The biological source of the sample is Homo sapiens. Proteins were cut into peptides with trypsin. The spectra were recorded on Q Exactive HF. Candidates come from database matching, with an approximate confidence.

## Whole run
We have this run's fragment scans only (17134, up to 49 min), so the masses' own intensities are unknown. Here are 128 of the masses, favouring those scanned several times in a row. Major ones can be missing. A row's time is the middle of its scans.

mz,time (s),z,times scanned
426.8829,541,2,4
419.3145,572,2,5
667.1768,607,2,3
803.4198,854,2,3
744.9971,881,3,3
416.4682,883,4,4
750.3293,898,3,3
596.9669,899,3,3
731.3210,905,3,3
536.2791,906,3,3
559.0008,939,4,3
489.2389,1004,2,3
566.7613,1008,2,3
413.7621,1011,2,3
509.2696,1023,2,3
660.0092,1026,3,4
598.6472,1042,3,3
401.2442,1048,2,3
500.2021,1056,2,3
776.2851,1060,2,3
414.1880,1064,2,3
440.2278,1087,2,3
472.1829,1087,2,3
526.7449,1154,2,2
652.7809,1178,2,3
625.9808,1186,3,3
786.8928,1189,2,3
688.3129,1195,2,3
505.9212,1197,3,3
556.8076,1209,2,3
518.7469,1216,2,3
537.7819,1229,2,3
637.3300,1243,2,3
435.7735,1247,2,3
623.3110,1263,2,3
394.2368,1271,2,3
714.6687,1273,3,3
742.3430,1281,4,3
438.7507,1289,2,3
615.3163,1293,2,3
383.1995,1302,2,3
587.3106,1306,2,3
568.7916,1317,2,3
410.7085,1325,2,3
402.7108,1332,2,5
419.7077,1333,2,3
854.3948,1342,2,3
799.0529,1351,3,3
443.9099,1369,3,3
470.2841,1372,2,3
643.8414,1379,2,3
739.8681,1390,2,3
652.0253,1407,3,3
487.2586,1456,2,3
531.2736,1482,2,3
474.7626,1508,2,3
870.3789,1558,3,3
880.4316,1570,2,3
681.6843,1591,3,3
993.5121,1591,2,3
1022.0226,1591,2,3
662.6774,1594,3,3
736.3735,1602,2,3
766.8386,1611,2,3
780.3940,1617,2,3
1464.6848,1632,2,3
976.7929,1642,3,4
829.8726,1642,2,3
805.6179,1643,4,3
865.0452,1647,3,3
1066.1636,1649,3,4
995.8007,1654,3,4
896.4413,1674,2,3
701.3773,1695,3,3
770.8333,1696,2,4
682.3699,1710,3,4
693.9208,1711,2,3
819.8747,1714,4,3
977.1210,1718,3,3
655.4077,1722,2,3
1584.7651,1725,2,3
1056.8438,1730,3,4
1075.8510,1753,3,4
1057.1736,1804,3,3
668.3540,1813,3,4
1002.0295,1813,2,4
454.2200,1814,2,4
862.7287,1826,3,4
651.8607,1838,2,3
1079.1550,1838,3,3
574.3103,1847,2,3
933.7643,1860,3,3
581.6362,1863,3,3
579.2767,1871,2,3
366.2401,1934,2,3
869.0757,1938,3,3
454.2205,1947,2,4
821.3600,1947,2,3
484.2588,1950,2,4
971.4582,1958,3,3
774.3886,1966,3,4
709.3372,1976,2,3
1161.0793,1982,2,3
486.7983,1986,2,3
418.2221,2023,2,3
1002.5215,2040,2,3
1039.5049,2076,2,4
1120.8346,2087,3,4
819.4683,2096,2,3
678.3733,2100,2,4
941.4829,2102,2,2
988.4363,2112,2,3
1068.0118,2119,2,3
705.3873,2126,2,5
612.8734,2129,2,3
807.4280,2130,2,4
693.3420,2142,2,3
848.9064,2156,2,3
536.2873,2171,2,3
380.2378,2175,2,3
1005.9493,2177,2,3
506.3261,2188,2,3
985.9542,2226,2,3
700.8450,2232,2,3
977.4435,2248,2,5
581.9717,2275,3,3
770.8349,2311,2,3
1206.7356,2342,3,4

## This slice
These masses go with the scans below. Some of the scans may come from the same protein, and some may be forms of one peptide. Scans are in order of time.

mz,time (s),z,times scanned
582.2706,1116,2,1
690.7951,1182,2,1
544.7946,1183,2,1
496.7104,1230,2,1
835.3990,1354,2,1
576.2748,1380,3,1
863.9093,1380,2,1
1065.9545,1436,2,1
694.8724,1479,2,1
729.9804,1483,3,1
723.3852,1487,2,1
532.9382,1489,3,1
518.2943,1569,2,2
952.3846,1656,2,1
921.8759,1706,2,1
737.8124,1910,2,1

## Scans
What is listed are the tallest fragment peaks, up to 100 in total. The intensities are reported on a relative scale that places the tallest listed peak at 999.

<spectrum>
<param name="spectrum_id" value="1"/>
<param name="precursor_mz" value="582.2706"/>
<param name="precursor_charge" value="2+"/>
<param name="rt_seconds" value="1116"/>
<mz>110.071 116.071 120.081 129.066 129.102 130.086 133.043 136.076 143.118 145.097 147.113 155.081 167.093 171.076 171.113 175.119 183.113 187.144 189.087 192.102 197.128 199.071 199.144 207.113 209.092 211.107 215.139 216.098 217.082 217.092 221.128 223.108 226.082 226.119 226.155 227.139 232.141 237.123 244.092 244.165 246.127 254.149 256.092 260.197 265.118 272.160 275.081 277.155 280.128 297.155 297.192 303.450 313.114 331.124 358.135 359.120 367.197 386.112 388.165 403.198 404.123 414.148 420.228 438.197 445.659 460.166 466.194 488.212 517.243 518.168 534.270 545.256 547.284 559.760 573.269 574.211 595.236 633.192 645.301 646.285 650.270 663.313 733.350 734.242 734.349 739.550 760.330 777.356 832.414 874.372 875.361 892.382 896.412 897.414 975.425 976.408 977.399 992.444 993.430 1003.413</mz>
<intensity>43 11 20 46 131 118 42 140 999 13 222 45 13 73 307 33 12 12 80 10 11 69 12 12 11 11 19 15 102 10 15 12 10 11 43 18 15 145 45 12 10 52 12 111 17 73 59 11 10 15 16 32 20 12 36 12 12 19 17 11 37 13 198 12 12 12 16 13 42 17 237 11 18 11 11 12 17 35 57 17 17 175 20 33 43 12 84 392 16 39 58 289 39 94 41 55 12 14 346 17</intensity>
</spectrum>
Peak assignments: 147.11 -> y1+, 260.20 -> y2+, 420.23 -> y3+, 534.27 -> y4+, 663.31 -> y5+, 777.36 -> y6+, 892.38 -> y7+, 993.43 -> y8+, 171.11 -> b2+, 272.16 -> b3+, 129.10 -> y1-H2O+, 130.09 -> y1-NH3+, 403.20 -> y3-NH3+, 517.24 -> y4-NH3+, 645.30 -> y5-H2O+, 646.29 -> y5-NH3+, 760.33 -> y6-NH3+, 874.37 -> y7-H2O+, 875.36 -> y7-NH3+, 975.43 -> y8-H2O+, 976.41 -> y8-NH3+, 488.21 -> y8-H2O++, 254.15 -> b3-H2O+, 143.12 -> a2+, 244.17 -> a3+, 573.27 -> p-H2O++, 187.14 -> internal-LT-CO, 189.09 -> internal-TD-CO, 197.13 -> internal-LT-H2O, 199.07 -> internal-TD-H2O, 215.14 -> internal-LT, 216.10 -> internal-NE-CO, 217.08 -> internal-TD, 226.08 -> internal-NE-H2O, 244.09 -> internal-NE, 275.08 -> internal-NC(+57.02), 313.11 -> internal-TDN-H2O, 331.12 -> internal-TDN, 358.14 -> internal-NEN, 359.12 -> internal-DNE, 386.11 -> internal-ENC(+57.02)-H2O, 388.17 -> internal-NC(+57.02)L, 404.12 -> internal-ENC(+57.02), 460.17 -> internal-TDNE, 518.17 -> internal-NENC(+57.02), 133.04 -> immonium C(cam)
Peptide call: GLTDNENC(+57.02)LK
Match confidence: 0.99
Source protein: Mucin-5B (MUC5B, Q9HC84)

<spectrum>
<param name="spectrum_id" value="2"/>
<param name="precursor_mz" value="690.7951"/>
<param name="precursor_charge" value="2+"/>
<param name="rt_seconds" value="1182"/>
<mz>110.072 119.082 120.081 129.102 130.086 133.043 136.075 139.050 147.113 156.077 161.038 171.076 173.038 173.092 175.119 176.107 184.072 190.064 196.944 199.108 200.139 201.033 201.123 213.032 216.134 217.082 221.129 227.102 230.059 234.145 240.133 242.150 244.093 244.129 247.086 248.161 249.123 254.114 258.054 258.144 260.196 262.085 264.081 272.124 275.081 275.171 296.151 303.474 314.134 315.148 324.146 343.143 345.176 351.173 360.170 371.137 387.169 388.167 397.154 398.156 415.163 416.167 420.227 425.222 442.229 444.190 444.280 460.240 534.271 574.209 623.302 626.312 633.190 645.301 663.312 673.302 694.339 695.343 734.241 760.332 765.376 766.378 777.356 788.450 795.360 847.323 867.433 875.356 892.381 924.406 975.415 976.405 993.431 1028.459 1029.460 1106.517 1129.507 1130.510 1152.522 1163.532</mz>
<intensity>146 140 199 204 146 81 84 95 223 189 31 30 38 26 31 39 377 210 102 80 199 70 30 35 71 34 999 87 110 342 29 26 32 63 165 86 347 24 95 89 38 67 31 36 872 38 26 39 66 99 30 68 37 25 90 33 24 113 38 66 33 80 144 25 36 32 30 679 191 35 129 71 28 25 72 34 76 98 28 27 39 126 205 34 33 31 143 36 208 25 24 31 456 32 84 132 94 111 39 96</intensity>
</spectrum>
Compared with scan 1, the neutral mass is about 217.05 Da heavier. Recurring here: that scan's y1+, y2+, y3+, y4+, y5+, y6+, y7+ and y8+. Shifted by that mass: scan 1's b2+ to 388.17 (b3+ here).
Peak assignments: 147.11 -> y1+, 260.20 -> y2+, 420.23 -> y3+, 534.27 -> y4+, 663.31 -> y5+, 777.36 -> y6+, 892.38 -> y7+, 993.43 -> y8+, 1106.52 -> y9+, 1163.53 -> y10+, 275.08 -> b2+, 388.17 -> b3+, 847.32 -> b7+, 129.10 -> y1-H2O+, 130.09 -> y1-NH3+, 645.30 -> y5-H2O+, 760.33 -> y6-NH3+, 875.36 -> y7-NH3+, 975.42 -> y8-H2O+, 976.41 -> y8-NH3+, 190.06 -> a1+, 247.09 -> a2+, 360.17 -> a3+, 133.04 -> immonium C(cam)
Peptide call: (+57.02)-C(+57.02)GLTDNENC(+57.02)LK
Match confidence: 0.75
Source protein: Mucin-5B (MUC5B, Q9HC84), if the peptide is right

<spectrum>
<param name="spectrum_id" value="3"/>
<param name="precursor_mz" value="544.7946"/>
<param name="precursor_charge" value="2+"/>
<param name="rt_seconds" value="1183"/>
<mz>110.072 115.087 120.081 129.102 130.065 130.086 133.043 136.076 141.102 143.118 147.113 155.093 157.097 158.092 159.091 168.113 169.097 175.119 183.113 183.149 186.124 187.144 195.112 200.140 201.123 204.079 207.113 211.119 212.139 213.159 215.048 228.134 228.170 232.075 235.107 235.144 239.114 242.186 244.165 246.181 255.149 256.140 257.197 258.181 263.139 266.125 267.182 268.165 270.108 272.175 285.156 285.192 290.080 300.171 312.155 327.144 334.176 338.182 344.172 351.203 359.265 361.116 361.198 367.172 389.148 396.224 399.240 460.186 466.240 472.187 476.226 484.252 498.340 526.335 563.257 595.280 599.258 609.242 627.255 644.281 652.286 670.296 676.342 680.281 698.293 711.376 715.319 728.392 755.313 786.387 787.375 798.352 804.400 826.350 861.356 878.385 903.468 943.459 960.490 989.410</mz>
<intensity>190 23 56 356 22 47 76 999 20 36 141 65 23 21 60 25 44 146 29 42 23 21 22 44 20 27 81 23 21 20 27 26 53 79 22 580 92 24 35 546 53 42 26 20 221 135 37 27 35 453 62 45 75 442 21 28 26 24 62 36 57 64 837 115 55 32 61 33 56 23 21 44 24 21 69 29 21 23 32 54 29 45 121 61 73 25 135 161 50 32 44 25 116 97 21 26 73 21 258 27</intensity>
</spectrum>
Peak assignments: 175.12 -> y1+, 361.20 -> y2+, 476.23 -> y3+, 563.26 -> y4+, 676.34 -> y5+, 804.40 -> y6+, 903.47 -> y7+, 960.49 -> y8+, 186.12 -> b2+, 285.19 -> b3+, 526.34 -> b5+, 728.39 -> b7+, 158.09 -> y1-NH3+, 344.17 -> y2-NH3+, 786.39 -> y6-H2O+, 787.38 -> y6-NH3+, 943.46 -> y8-NH3+, 168.11 -> b2-H2O+, 169.10 -> b2-NH3+, 267.18 -> b3-H2O+, 268.17 -> b3-NH3+, 396.22 -> b4-NH3+, 257.20 -> a3+, 498.34 -> a5+, 285.16 -> internal-GVQ, 389.15 -> internal-SDW, 159.09 -> immonium W
Peptide call: KGVQLSDWR
Match confidence: 0.99
Source protein: Mucin-5B (MUC5B, Q9HC84)

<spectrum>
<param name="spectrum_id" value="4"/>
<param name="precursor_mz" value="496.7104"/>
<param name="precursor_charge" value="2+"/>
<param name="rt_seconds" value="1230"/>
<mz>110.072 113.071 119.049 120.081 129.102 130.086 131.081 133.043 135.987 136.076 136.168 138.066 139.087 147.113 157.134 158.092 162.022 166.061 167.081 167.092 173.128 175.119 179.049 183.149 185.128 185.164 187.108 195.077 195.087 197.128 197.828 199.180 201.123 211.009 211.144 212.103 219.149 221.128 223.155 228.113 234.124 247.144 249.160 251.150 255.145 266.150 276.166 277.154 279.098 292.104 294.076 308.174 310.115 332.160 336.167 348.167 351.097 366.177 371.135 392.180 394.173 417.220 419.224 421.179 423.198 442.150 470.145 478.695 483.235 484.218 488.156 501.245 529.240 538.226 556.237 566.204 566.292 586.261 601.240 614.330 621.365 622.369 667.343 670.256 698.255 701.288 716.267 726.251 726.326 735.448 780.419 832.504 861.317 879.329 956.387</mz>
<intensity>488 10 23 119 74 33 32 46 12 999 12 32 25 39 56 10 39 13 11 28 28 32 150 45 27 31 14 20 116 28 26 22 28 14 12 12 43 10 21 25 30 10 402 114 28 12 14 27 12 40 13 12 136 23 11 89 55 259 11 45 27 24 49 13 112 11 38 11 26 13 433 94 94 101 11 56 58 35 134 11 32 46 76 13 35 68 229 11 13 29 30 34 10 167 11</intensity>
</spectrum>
Peak assignments: 179.05 -> y1+, 294.08 -> y2+, 351.10 -> y3+, 488.16 -> y4+, 601.24 -> y5+, 716.27 -> y6+, 879.33 -> y7+, 277.15 -> b2+, 392.18 -> b3+, 470.15 -> y4-H2O+, 698.26 -> y6-H2O+, 861.32 -> y7-H2O+, 249.16 -> a2+, 167.09 -> internal-HG-CO, 195.09 -> internal-HG, 223.16 -> internal-LH-CO, 251.15 -> internal-LH, 279.10 -> internal-YD, 308.17 -> internal-LHG, 310.12 -> internal-HGD, 366.18 -> internal-DLH, 423.20 -> internal-DLHG, 529.24 -> internal-YDLH, 110.07 -> immonium H, 133.04 -> immonium C(cam), 136.08 -> immonium Y
Peptide call: LYDLHGDC(+57.02)
Match confidence: 0.99
Source protein: Mucin-5B (MUC5B, Q9HC84)

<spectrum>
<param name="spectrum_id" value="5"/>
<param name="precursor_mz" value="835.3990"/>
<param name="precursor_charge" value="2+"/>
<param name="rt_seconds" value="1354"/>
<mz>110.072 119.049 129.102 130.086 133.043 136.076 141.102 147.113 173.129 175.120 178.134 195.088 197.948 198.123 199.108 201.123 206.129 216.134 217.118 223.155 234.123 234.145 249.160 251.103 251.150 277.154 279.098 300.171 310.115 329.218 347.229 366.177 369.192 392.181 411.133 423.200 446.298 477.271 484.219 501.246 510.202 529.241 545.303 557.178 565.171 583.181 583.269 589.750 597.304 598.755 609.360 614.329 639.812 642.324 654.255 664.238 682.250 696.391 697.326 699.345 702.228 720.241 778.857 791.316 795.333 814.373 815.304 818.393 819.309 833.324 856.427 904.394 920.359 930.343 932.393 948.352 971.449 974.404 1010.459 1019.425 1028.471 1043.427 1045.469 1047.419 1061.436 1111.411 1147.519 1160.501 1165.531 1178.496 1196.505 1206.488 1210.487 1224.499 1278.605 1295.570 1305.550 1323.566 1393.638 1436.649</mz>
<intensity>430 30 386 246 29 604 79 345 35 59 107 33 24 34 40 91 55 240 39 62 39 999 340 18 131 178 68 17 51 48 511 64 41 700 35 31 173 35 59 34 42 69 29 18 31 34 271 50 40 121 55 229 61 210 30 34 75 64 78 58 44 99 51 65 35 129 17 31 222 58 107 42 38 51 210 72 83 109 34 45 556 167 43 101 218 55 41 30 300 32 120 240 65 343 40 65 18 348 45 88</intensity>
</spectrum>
Against scan 4, this peptide measures about 677.38 Da heavier. Shared peaks include scan 4's b2+ and b3+. Moved by the same mass: scan 4's y1+ to 856.43 (y7+ here), y2+ to 971.45 (y8+ here), y3+ to 1028.47 (y9+ here), y4+ to 1165.53 (y10+ here), y5+ to 1278.61 (y11+ here).
Peak assignments: 147.11 -> y1+, 234.15 -> y2+, 347.23 -> y3+, 446.30 -> y4+, 609.36 -> y5+, 696.39 -> y6+, 856.43 -> y7+, 971.45 -> y8+, 1028.47 -> y9+, 1165.53 -> y10+, 583.27 -> y10++, 1278.61 -> y11+, 639.81 -> y11++, 1393.64 -> y12+, 697.33 -> y12++, 778.86 -> y13++, 277.15 -> b2+, 392.18 -> b3+, 642.32 -> b5+, 699.35 -> b6+, 814.37 -> b7+, 974.40 -> b8+, 1061.44 -> b9+, 1224.50 -> b10+, 1323.57 -> b11+, 1436.65 -> b12+, 129.10 -> y1-H2O+, 130.09 -> y1-NH3+, 216.13 -> y2-H2O+, 217.12 -> y2-NH3+, 329.22 -> y3-H2O+, 1010.46 -> y9-H2O+, 1147.52 -> y10-H2O+, 1043.43 -> b9-H2O+, 1206.49 -> b10-H2O+, 1305.55 -> b11-H2O+, 249.16 -> a2+, 614.33 -> a5+, 1196.51 -> a10+, 1295.57 -> a11+, 173.13 -> internal-LS-CO, 195.09 -> internal-HG, 201.12 -> internal-LS, 223.16 -> internal-LH-CO, 251.10 -> internal-SY, 251.15 -> internal-LH, 279.10 -> internal-YD, 310.12 -> internal-HGD, 366.18 -> internal-DLH, 411.13 -> internal-C(+57.02)SY, 423.20 -> internal-DLHG, 510.20 -> internal-C(+57.02)SYV, 529.24 -> internal-YDLH, 110.07 -> immonium H, 133.04 -> immonium C(cam), 136.08 -> immonium Y
Peptide call: LYDLHGDC(+57.02)SYVLSK
Match confidence: 0.99
Source protein: Mucin-5B (MUC5B, Q9HC84)

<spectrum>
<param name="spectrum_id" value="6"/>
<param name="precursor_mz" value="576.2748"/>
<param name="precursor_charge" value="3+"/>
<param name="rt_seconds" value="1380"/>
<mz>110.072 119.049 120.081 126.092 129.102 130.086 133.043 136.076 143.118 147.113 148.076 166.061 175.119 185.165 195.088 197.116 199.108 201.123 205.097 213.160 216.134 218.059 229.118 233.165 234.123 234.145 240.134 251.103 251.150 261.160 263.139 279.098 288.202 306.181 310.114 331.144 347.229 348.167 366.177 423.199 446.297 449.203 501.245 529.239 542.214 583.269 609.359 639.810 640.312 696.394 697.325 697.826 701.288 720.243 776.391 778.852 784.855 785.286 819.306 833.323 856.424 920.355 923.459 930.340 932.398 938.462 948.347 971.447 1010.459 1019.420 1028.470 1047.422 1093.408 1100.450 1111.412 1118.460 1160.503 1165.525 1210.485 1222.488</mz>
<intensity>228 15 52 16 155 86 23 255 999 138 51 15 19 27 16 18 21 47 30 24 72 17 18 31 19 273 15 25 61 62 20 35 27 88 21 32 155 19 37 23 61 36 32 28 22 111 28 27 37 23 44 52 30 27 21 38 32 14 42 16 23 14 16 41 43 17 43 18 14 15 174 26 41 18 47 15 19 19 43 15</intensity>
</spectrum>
Compared with scan 5, the neutral mass is about 57.02 Da heavier. The peaks in common include scan 5's y7+, y8+, y9+, y10+, y10++, y11++, y12++ and y13++. Moved by the same mass: scan 5's b3+ to 449.20, b9+ to 1118.46.
Peak assignments: 147.11 -> y1+, 234.15 -> y2+, 347.23 -> y3+, 446.30 -> y4+, 609.36 -> y5+, 696.39 -> y6+, 856.42 -> y7+, 971.45 -> y8+, 1028.47 -> y9+, 1165.53 -> y10+, 583.27 -> y10++, 639.81 -> y11++, 697.33 -> y12++, 778.85 -> y13++, 449.20 -> b3+, 1118.46 -> b9+, 129.10 -> y1-H2O+, 130.09 -> y1-NH3+, 216.13 -> y2-H2O+, 1010.46 -> y9-H2O+, 1100.45 -> b9-H2O+, 143.12 -> a1+, 306.18 -> a2+, 185.17 -> internal-VL-CO, 195.09 -> internal-HG, 201.12 -> internal-LS, 213.16 -> internal-VL, 229.12 -> internal-DL, 251.10 -> internal-SY, 251.15 -> internal-LH, 263.14 -> internal-YV, 279.10 -> internal-YD, 310.11 -> internal-HGD, 366.18 -> internal-DLH, 423.20 -> internal-DLHG, 529.24 -> internal-YDLH, 110.07 -> immonium H, 133.04 -> immonium C(cam), 136.08 -> immonium Y, 640.31 -> y11++ isotope, 697.83 -> y12++ isotope
Peptide call: (+57.02)-LYDLHGDC(+57.02)SYVLSK
Match confidence: 0.85
Source protein: Mucin-5B (MUC5B, Q9HC84)

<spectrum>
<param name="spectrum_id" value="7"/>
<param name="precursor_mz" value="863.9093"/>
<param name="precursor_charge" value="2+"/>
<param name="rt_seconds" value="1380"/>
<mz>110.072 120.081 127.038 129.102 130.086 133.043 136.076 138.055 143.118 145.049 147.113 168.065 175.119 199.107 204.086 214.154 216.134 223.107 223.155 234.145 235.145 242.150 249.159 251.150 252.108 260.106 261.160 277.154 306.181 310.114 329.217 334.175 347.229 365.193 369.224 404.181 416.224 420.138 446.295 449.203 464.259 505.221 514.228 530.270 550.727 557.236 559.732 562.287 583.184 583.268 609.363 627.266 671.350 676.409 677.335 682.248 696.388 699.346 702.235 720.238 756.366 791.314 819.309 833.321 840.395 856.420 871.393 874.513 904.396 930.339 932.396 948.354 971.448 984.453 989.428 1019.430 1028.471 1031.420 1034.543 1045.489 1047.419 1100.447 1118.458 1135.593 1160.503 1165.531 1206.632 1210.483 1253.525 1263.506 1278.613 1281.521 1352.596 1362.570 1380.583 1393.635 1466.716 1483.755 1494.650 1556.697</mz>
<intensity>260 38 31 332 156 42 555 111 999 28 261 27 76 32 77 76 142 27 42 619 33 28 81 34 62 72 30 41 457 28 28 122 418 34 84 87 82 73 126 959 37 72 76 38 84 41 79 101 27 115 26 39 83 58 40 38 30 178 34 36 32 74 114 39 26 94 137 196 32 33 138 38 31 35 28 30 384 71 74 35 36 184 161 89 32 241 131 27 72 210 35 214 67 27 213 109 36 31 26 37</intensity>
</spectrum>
The same neutral mass as scan 6, at another charge and at about the same time. Shared peaks include that scan's y4+, y5+, y6+, y7+, y8+, y9+, y10+ and y10++.
Peak assignments: 147.11 -> y1+, 234.15 -> y2+, 347.23 -> y3+, 446.30 -> y4+, 609.36 -> y5+, 696.39 -> y6+, 856.42 -> y7+, 971.45 -> y8+, 1028.47 -> y9+, 1165.53 -> y10+, 583.27 -> y10++, 1278.61 -> y11+, 1393.64 -> y12+, 1556.70 -> y13+, 334.18 -> b2+, 449.20 -> b3+, 562.29 -> b4+, 699.35 -> b5+, 756.37 -> b6+, 871.39 -> b7+, 1031.42 -> b8+, 1118.46 -> b9+, 559.73 -> b9++, 1281.52 -> b10+, 1380.58 -> b11+, 129.10 -> y1-H2O+, 130.09 -> y1-NH3+, 216.13 -> y2-H2O+, 329.22 -> y3-H2O+, 1100.45 -> b9-H2O+, 550.73 -> b9-H2O++, 1263.51 -> b10-H2O+, 1362.57 -> b11-H2O+, 143.12 -> a1+, 306.18 -> a2+, 671.35 -> a5+, 1253.53 -> a10+, 1352.60 -> a11+, 223.16 -> internal-LH-CO, 251.15 -> internal-LH, 310.11 -> internal-HGD, 110.07 -> immonium H, 133.04 -> immonium C(cam), 136.08 -> immonium Y
Peptide call: (+57.02)-LYDLHGDC(+57.02)SYVLSK
Match confidence: 0.90
Source protein: Mucin-5B (MUC5B, Q9HC84)

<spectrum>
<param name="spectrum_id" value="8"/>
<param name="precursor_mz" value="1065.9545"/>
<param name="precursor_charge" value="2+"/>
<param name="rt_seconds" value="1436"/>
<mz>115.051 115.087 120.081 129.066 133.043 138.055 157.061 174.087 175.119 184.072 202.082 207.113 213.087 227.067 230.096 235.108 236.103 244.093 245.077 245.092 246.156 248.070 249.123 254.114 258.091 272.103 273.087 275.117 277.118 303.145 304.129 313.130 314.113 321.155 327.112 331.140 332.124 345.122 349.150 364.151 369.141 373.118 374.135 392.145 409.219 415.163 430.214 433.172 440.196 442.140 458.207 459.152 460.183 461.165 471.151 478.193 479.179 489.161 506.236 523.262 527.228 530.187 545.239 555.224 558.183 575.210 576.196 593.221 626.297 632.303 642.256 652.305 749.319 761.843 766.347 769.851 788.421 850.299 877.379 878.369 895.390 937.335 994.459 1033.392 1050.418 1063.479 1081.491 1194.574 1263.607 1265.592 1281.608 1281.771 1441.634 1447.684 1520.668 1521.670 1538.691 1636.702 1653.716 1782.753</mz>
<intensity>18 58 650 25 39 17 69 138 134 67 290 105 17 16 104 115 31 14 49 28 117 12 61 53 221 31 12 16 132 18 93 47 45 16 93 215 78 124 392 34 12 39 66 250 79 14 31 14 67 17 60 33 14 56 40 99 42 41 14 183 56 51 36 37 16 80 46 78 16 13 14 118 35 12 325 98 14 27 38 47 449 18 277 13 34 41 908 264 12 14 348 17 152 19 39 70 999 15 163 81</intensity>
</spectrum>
Peak assignments: 175.12 -> y1+, 246.16 -> y2+, 409.22 -> y3+, 523.26 -> y4+, 652.31 -> y5+, 766.35 -> y6+, 895.39 -> y7+, 994.46 -> y8+, 1081.49 -> y9+, 1194.57 -> y10+, 1281.61 -> y11+, 1441.63 -> y12+, 1538.69 -> y13+, 769.85 -> y13++, 1653.72 -> y14+, 1782.75 -> y15+, 202.08 -> b2+, 349.15 -> b3+, 478.19 -> b4+, 593.22 -> b5+, 850.30 -> b7+, 937.34 -> b8+, 1050.42 -> b9+, 506.24 -> y4-NH3+, 749.32 -> y6-NH3+, 877.38 -> y7-H2O+, 878.37 -> y7-NH3+, 1063.48 -> y9-H2O+, 1263.61 -> y11-H2O+, 632.30 -> y11-H2O++, 1520.67 -> y13-H2O+, 1521.67 -> y13-NH3+, 1636.70 -> y14-NH3+, 184.07 -> b2-H2O+, 331.14 -> b3-H2O+, 332.12 -> b3-NH3+, 460.18 -> b4-H2O+, 461.17 -> b4-NH3+, 575.21 -> b5-H2O+, 576.20 -> b5-NH3+, 1033.39 -> b9-NH3+, 174.09 -> a2+, 321.16 -> a3+, 207.11 -> internal-SF-CO, 213.09 -> internal-DP, 227.07 -> internal-ED-H2O, 230.10 -> internal-PC(+57.02)-CO, 235.11 -> internal-SF, 244.09 -> internal-EN, 245.08 -> internal-ED, 248.07 -> internal-C(+57.02)S, 249.12 -> internal-FE-CO, 258.09 -> internal-PC(+57.02), 277.12 -> internal-FE, 327.11 -> internal-PC(+57.02)S-H2O, 345.12 -> internal-PC(+57.02)S, 364.15 -> internal-SFE, 373.12 -> internal-DPC(+57.02), 374.14 -> internal-FED-H2O, 392.15 -> internal-FED, 458.21 -> internal-PC(+57.02)SL, 479.18 -> internal-SFED, 545.24 -> internal-PC(+57.02)SLS, 120.08 -> immonium F, 133.04 -> immonium C(cam)
Peptide call: NSFEDPC(+57.02)SLSVENENYAR
Match confidence: 0.99
Source protein: Mucin-5B (MUC5B, Q9HC84)

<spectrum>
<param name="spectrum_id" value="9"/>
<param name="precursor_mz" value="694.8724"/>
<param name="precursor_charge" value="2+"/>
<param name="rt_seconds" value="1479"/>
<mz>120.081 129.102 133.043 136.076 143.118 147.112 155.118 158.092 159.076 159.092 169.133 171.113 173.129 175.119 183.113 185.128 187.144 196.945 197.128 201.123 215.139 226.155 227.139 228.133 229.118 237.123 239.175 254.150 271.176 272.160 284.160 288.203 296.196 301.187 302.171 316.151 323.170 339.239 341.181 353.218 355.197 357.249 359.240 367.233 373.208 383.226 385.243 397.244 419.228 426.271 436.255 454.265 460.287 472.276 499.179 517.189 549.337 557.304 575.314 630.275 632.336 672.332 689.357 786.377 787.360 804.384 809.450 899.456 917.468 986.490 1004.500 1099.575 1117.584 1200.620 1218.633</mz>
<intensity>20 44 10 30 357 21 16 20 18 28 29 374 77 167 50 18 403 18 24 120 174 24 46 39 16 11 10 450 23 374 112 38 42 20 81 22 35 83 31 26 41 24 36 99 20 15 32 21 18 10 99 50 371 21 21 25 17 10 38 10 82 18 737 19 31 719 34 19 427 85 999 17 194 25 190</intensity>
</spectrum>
Peak assignments: 175.12 -> y1+, 288.20 -> y2+, 359.24 -> y3+, 460.29 -> y4+, 575.31 -> y5+, 632.34 -> y6+, 689.36 -> y7+, 804.38 -> y8+, 917.47 -> y9+, 1004.50 -> y10+, 1117.58 -> y11+, 1218.63 -> y12+, 171.11 -> b2+, 272.16 -> b3+, 385.24 -> b4+, 472.28 -> b5+, 158.09 -> y1-NH3+, 271.18 -> y2-NH3+, 557.30 -> y5-H2O+, 672.33 -> y7-NH3+, 786.38 -> y8-H2O+, 787.36 -> y8-NH3+, 899.46 -> y9-H2O+, 986.49 -> y10-H2O+, 1099.58 -> y11-H2O+, 1200.62 -> y12-H2O+, 254.15 -> b3-H2O+, 367.23 -> b4-H2O+, 454.27 -> b5-H2O+, 143.12 -> a2+, 357.25 -> a4+, 173.13 -> internal-VT-CO, 183.11 -> internal-VT-H2O, 185.13 -> internal-AI, 187.14 -> internal-TL-CO, 197.13 -> internal-TL-H2O, 201.12 -> internal-VT, 215.14 -> internal-TL, 229.12 -> internal-LD, 284.16 -> internal-TLS-H2O, 302.17 -> internal-TLS, 316.15 -> internal-SLD
Peptide call: AVTLSLDGGDTAIR
Match confidence: 0.99
Source protein: Mucin-5B (MUC5B, Q9HC84)

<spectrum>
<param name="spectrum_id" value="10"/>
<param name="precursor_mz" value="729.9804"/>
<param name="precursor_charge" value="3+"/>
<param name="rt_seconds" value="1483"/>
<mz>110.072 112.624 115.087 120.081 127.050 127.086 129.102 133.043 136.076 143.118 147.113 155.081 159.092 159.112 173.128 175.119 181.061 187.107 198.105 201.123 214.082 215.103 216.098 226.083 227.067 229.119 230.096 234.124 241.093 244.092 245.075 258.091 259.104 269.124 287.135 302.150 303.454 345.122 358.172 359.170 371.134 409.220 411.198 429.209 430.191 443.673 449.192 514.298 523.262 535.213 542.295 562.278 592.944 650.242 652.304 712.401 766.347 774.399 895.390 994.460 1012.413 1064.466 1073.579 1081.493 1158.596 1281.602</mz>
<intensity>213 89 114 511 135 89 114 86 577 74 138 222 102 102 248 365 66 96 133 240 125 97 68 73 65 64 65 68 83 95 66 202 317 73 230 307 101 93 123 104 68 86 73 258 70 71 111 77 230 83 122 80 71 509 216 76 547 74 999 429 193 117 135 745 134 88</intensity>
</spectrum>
Against scan 8, this peptide measures about 57.02 Da heavier. The peaks in common include scan 8's y3+, y4+, y5+, y6+, y7+, y8+, y9+ and y11+. Moved by the same mass: scan 8's b2+ to 259.10, b4+ to 535.21, b5+ to 650.24.
Peak assignments: 175.12 -> y1+, 409.22 -> y3+, 523.26 -> y4+, 652.30 -> y5+, 766.35 -> y6+, 895.39 -> y7+, 994.46 -> y8+, 1081.49 -> y9+, 1281.60 -> y11+, 259.10 -> b2+, 535.21 -> b4+, 650.24 -> b5+, 1064.47 -> y9-NH3+, 241.09 -> b2-H2O+, 159.11 -> internal-SV-CO, 173.13 -> internal-SL-CO, 187.11 -> internal-SV, 201.12 -> internal-SL, 216.10 -> internal-EN-CO, 226.08 -> internal-EN-H2O, 227.07 -> internal-ED-H2O, 229.12 -> internal-VE, 230.10 -> internal-PC(+57.02)-CO, 244.09 -> internal-EN, 245.08 -> internal-ED, 258.09 -> internal-PC(+57.02), 345.12 -> internal-PC(+57.02)S, 430.19 -> internal-SVEN, 120.08 -> immonium F, 133.04 -> immonium C(cam), 136.08 -> immonium Y
Peptide call: (+57.02)-NSFEDPC(+57.02)SLSVENENYAR
Match confidence: 0.70
Source protein: Mucin-5B (MUC5B, Q9HC84), if the peptide is right

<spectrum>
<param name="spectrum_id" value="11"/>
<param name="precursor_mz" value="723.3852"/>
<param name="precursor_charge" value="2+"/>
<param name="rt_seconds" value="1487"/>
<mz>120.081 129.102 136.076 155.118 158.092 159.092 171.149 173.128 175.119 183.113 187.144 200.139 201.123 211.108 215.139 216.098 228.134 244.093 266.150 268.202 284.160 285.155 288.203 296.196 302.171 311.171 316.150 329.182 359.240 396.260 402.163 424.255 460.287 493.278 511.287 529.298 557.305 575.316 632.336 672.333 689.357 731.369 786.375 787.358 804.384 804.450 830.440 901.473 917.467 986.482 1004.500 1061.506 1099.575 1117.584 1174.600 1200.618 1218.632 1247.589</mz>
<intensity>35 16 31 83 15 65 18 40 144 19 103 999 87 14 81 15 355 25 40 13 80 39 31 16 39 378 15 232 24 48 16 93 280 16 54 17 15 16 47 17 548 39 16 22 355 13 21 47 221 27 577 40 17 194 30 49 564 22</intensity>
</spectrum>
Against scan 9, this peptide measures about 57.03 Da heavier. Recurring here: that scan's y5+, y6+, y7+, y8+, y9+, y10+, y11+ and y12+. Shifted by that mass: that scan's b2+ to 228.13, b3+ to 329.18, b5+ to 529.30.
Peak assignments: 175.12 -> y1+, 288.20 -> y2+, 359.24 -> y3+, 460.29 -> y4+, 575.32 -> y5+, 632.34 -> y6+, 689.36 -> y7+, 804.38 -> y8+, 917.47 -> y9+, 1004.50 -> y10+, 1117.58 -> y11+, 1218.63 -> y12+, 228.13 -> b2+, 329.18 -> b3+, 529.30 -> b5+, 986.48 -> b10+, 158.09 -> y1-NH3+, 557.31 -> y5-H2O+, 672.33 -> y7-NH3+, 786.38 -> y8-H2O+, 787.36 -> y8-NH3+, 1099.58 -> y11-H2O+, 1200.62 -> y12-H2O+, 311.17 -> b3-H2O+, 424.26 -> b4-H2O+, 511.29 -> b5-H2O+, 200.14 -> a2+, 173.13 -> internal-VT-CO, 183.11 -> internal-VT-H2O, 187.14 -> internal-TL-CO, 201.12 -> internal-VT, 215.14 -> internal-TL, 284.16 -> internal-TLS-H2O, 302.17 -> internal-TLS, 316.15 -> internal-SLD
Peptide call: (+57.02)-AVTLSLDGGDTAIR
Match confidence: 0.65
Source protein: Mucin-5B (MUC5B, Q9HC84), if the peptide is right

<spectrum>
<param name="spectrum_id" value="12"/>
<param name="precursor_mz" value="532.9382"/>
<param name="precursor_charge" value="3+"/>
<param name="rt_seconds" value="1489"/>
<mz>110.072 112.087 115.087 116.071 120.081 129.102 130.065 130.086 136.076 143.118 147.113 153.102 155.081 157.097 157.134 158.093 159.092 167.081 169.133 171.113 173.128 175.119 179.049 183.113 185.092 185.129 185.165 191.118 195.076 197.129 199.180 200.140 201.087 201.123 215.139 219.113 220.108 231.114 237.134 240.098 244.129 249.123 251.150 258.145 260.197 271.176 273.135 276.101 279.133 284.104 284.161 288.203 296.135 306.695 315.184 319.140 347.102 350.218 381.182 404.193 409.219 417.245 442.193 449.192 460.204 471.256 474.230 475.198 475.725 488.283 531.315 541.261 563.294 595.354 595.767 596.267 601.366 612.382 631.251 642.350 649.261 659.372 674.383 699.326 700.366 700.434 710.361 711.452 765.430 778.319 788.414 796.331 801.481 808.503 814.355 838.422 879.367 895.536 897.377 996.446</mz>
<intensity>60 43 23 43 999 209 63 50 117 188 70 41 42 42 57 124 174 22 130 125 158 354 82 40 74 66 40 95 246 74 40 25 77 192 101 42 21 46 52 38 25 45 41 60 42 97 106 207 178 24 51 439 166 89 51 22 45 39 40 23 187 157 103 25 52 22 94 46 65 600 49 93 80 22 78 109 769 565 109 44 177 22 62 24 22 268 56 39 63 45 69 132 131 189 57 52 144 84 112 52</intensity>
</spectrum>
Peak assignments: 175.12 -> y1+, 288.20 -> y2+, 417.25 -> y3+, 488.28 -> y4+, 601.37 -> y5+, 700.43 -> y6+, 801.48 -> y7+, 475.20 -> b4+, 649.26 -> b6+, 796.33 -> b7+, 897.38 -> b8+, 449.19 -> b8++, 996.45 -> b9+, 158.09 -> y1-NH3+, 271.18 -> y2-NH3+, 471.26 -> y4-NH3+, 631.25 -> b6-H2O+, 778.32 -> b7-H2O+, 879.37 -> b8-H2O+, 157.13 -> internal-LA-CO, 173.13 -> internal-TV-CO, 183.11 -> internal-TV-H2O, 185.13 -> internal-LA, 201.09 -> internal-AE, 201.12 -> internal-TV, 231.11 -> internal-FT-H2O, 249.12 -> internal-FT, 347.10 -> internal-C(+57.02)AD, 112.09 -> immonium R-NH3, 120.08 -> immonium F
Peptide call: KC(+57.02)ADSSFTVLAELR
Match confidence: 0.98
Source protein: Mucin-5B (MUC5B, Q9HC84)

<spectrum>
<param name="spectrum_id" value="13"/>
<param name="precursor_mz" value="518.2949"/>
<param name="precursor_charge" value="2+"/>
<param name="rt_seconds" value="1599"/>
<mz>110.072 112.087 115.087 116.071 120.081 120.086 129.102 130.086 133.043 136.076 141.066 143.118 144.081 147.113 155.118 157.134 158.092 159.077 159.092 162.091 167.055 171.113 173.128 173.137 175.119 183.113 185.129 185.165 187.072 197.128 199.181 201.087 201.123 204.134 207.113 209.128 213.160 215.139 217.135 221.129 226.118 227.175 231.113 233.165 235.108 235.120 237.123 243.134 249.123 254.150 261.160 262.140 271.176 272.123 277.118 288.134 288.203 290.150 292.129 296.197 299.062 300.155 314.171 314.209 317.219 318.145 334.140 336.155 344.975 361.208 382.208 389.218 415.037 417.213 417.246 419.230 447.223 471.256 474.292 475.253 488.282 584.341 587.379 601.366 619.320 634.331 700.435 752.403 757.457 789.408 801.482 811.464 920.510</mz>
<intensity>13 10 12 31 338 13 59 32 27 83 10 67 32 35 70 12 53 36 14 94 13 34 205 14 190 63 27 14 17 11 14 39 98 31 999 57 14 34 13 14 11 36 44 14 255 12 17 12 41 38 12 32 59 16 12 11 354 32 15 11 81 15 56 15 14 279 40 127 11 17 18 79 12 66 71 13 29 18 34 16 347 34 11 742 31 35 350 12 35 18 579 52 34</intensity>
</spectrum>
Against scan 12, the neutral mass is about 561.22 Da lighter. Recurring here: scan 12's y1+, y2+, y3+, y4+, y5+, y6+ and y7+. Moved by the same mass: scan 12's b7+ to 235.11 (b2+ here), b8+ to 336.16 (b3+ here).
Peak assignments: 175.12 -> y1+, 288.20 -> y2+, 417.25 -> y3+, 488.28 -> y4+, 601.37 -> y5+, 700.44 -> y6+, 801.48 -> y7+, 235.11 -> b2+, 336.16 -> b3+, 158.09 -> y1-NH3+, 271.18 -> y2-NH3+, 471.26 -> y4-NH3+, 584.34 -> y5-NH3+, 318.15 -> b3-H2O+, 417.21 -> b4-H2O+, 207.11 -> a2+, 157.13 -> internal-LA-CO, 173.13 -> internal-TV-CO, 183.11 -> internal-TV-H2O, 185.13 -> internal-LA, 185.17 -> internal-VL-CO, 201.09 -> internal-AE, 201.12 -> internal-TV, 213.16 -> internal-VL, 215.14 -> internal-EL-CO, 221.13 -> internal-FT-CO, 231.11 -> internal-FT-H2O, 243.13 -> internal-EL, 249.12 -> internal-FT, 296.20 -> internal-TVL-H2O, 314.17 -> internal-LAE, 314.21 -> internal-TVL, 112.09 -> immonium R-NH3, 120.08 -> immonium F
Peptide call: SFTVLAELR
Match confidence: 0.99
Source protein: Mucin-5B (MUC5B, Q9HC84)

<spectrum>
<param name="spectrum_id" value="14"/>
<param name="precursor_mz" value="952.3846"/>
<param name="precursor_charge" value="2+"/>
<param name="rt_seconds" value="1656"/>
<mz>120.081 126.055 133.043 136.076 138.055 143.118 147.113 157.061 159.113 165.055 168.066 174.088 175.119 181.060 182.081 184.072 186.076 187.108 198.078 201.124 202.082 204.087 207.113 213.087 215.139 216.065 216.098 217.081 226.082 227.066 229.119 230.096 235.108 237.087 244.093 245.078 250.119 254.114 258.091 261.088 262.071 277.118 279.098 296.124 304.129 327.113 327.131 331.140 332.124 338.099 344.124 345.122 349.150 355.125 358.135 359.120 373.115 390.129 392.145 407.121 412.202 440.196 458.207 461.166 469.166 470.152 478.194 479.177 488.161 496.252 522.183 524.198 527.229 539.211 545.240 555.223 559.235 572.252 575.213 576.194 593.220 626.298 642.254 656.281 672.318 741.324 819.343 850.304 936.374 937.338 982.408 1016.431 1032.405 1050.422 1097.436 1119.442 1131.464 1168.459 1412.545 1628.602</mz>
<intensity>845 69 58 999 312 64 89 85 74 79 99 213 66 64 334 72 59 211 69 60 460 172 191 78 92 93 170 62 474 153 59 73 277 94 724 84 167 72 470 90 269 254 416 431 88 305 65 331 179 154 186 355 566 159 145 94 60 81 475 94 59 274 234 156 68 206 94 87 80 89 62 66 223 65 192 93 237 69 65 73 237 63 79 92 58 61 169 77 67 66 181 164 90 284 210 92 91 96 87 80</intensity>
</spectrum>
Against scan 8, the neutral mass is about 227.14 Da lighter. The peaks in common include scan 8's b2+, b3+, b4+, b5+, b7+, b8+ and b9+. Moved by the same mass: scan 8's y3+ to 182.08 (y1+ here), y4+ to 296.12 (y2+ here), y6+ to 539.21 (y4+ here).
Peak assignments: 182.08 -> y1+, 296.12 -> y2+, 539.21 -> y4+, 202.08 -> b2+, 349.15 -> b3+, 478.19 -> b4+, 593.22 -> b5+, 850.30 -> b7+, 937.34 -> b8+, 1050.42 -> b9+, 279.10 -> y2-NH3+, 522.18 -> y4-NH3+, 184.07 -> b2-H2O+, 331.14 -> b3-H2O+, 332.12 -> b3-NH3+, 461.17 -> b4-NH3+, 575.21 -> b5-H2O+, 576.19 -> b5-NH3+, 1032.41 -> b9-H2O+, 1119.44 -> b10-H2O+, 174.09 -> a2+, 327.11 -> internal-PC(+57.02)S-H2O, 345.12 -> internal-PC(+57.02)S, 358.14 -> internal-NEN, 392.15 -> internal-FED, 458.21 -> internal-PC(+57.02)SL, 479.18 -> internal-SFED, 545.24 -> internal-PC(+57.02)SLS, 120.08 -> immonium F, 133.04 -> immonium C(cam), 136.08 -> immonium Y
Peptide call: NSFEDPC(+57.02)SLSVENENY
Match confidence: 0.99
Source protein: Mucin-5B (MUC5B, Q9HC84)

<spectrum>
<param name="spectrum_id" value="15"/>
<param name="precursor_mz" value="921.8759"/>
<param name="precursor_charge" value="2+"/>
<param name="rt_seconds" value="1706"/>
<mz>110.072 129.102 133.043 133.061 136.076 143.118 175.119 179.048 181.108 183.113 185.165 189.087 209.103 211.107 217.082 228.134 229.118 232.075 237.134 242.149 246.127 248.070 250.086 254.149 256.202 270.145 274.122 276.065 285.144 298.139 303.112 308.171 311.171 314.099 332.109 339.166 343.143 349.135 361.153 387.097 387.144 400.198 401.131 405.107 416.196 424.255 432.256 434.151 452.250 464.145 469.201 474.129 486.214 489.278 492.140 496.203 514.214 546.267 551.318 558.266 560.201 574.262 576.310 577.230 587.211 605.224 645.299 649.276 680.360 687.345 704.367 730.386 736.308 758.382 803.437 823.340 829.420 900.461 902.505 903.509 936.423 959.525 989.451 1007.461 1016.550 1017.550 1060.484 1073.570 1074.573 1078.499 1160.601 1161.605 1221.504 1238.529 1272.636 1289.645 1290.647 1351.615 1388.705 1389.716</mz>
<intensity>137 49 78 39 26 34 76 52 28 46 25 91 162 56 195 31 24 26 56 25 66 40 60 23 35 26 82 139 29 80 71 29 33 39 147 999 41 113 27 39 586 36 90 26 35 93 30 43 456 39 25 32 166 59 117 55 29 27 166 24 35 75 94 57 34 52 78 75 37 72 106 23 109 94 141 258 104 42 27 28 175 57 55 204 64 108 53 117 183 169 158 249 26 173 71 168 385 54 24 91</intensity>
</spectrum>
Peak assignments: 179.05 -> y1+, 250.09 -> y2+, 387.14 -> y3+, 486.21 -> y4+, 649.28 -> y5+, 736.31 -> y6+, 823.34 -> y7+, 936.42 -> y8+, 1007.46 -> y9+, 1078.50 -> y10+, 1238.53 -> y11+, 1351.62 -> y12+, 217.08 -> b2+, 332.11 -> b3+, 492.14 -> b4+, 605.22 -> b5+, 232.08 -> y2-H2O+, 989.45 -> y9-H2O+, 1060.48 -> y10-H2O+, 314.10 -> b3-H2O+, 474.13 -> b4-H2O+, 587.21 -> b5-H2O+, 189.09 -> a2+, 464.15 -> a4+, 577.23 -> a5+, 303.11 -> internal-C(+57.02)AA, 308.17 -> internal-VHA, 387.10 -> internal-EDC(+57.02)-H2O, 400.20 -> internal-YVH, 405.11 -> internal-EDC(+57.02), 416.20 -> internal-LC(+57.02)AA, 434.15 -> internal-C(+57.02)LC(+57.02), 110.07 -> immonium H, 133.04 -> immonium C(cam), 136.08 -> immonium Y
Peptide call: SEDC(+57.02)LC(+57.02)AALSSYVHAC(+57.02)
Match confidence: 0.99
Source protein: Mucin-5B (MUC5B, Q9HC84) (or a close relative)

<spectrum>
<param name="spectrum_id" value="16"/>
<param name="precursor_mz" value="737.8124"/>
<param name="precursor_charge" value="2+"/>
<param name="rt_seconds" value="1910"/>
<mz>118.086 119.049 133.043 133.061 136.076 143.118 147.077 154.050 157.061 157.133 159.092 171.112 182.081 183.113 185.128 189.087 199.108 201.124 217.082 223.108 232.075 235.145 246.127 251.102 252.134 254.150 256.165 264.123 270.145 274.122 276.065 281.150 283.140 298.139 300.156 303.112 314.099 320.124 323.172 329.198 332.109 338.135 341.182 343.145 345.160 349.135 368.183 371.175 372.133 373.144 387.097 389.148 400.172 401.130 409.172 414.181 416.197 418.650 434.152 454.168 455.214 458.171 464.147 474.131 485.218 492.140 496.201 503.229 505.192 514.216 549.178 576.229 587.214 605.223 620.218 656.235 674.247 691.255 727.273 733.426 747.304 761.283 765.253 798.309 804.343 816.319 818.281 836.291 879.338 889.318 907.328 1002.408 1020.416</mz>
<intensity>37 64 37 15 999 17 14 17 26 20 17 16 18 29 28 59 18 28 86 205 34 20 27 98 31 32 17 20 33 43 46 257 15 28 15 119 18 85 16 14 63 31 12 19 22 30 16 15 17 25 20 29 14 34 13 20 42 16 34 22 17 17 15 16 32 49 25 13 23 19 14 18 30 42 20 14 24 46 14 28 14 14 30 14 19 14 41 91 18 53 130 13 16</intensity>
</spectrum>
Compared with scan 15, this peptide measures about 368.13 Da lighter. Recurring here: that scan's b2+, b3+, b4+ and b5+. Shifted by that mass: scan 15's y4+ to 118.09 (y1+ here), y5+ to 281.15 (y2+ here), y6+ to 368.18 (y3+ here), y7+ to 455.21 (y4+ here).
Peak assignments: 118.09 -> y1+, 281.15 -> y2+, 368.18 -> y3+, 455.21 -> y4+, 217.08 -> b2+, 332.11 -> b3+, 492.14 -> b4+, 605.22 -> b5+, 765.25 -> b6+, 836.29 -> b7+, 907.33 -> b8+, 1020.42 -> b9+, 314.10 -> b3-H2O+, 474.13 -> b4-H2O+, 587.21 -> b5-H2O+, 818.28 -> b7-H2O+, 889.32 -> b8-H2O+, 1002.41 -> b9-H2O+, 189.09 -> a2+, 464.15 -> a4+, 879.34 -> a8+, 157.13 -> internal-AL-CO, 183.11 -> internal-LS-H2O, 185.13 -> internal-AL, 201.12 -> internal-LS, 223.11 -> internal-SY-CO, 232.08 -> internal-C(+57.02)A, 246.13 -> internal-C(+57.02)L-CO, 251.10 -> internal-SY, 256.17 -> internal-AAL, 274.12 -> internal-C(+57.02)L, 276.07 -> internal-DC(+57.02), 303.11 -> internal-C(+57.02)AA, 320.12 -> internal-SSY-H2O, 338.14 -> internal-SSY, 345.16 -> internal-LC(+57.02)A, 389.15 -> internal-DC(+57.02)L, 416.20 -> internal-LC(+57.02)AA, 434.15 -> internal-C(+57.02)LC(+57.02), 505.19 -> internal-C(+57.02)LC(+57.02)A, 549.18 -> internal-DC(+57.02)LC(+57.02), 133.04 -> immonium C(cam), 136.08 -> immonium Y
Peptide call: SEDC(+57.02)LC(+57.02)AALSSYV
Match confidence: 0.99
Source protein: Mucin-5B (MUC5B, Q9HC84) (or a close relative)

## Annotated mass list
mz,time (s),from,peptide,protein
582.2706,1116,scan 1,GLTDNENC(+57.02)LK,MUC5B
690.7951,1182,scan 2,(+57.02)-C(+57.02)GLTDNENC(+57.02)LK (uncertain),"MUC5B, if the peptide is right"
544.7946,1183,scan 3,KGVQLSDWR,MUC5B
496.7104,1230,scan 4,LYDLHGDC(+57.02),MUC5B
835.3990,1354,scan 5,LYDLHGDC(+57.02)SYVLSK,MUC5B
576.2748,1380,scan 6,(+57.02)-LYDLHGDC(+57.02)SYVLSK,MUC5B
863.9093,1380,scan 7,(+57.02)-LYDLHGDC(+57.02)SYVLSK,MUC5B
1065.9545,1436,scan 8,NSFEDPC(+57.02)SLSVENENYAR,MUC5B
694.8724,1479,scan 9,AVTLSLDGGDTAIR,MUC5B
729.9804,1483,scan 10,(+57.02)-NSFEDPC(+57.02)SLSVENENYAR (uncertain),"MUC5B, if the peptide is right"
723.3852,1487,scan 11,(+57.02)-AVTLSLDGGDTAIR (uncertain),"MUC5B, if the peptide is right"
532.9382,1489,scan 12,KC(+57.02)ADSSFTVLAELR,MUC5B
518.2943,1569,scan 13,SFTVLAELR,MUC5B
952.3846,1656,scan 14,NSFEDPC(+57.02)SLSVENENY,MUC5B
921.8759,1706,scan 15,SEDC(+57.02)LC(+57.02)AALSSYVHAC(+57.02),MUC5B (or a close relative)
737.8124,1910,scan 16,SEDC(+57.02)LC(+57.02)AALSSYV,MUC5B (or a close relative)

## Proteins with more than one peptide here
- Scans 1, 3, 4, 5, 6, 7, 8, 9, 12, 13, 14, 15 and 16: 11 peptides of Mucin-5B (MUC5B, Q9HC84). These scans cover residues 440-467, 470-493, 602-619, 658-673 and 676-684 of its 5762 residues. 2 of the peptides could also come from a close relative. Scans 2, 10 and 11 may belong here too.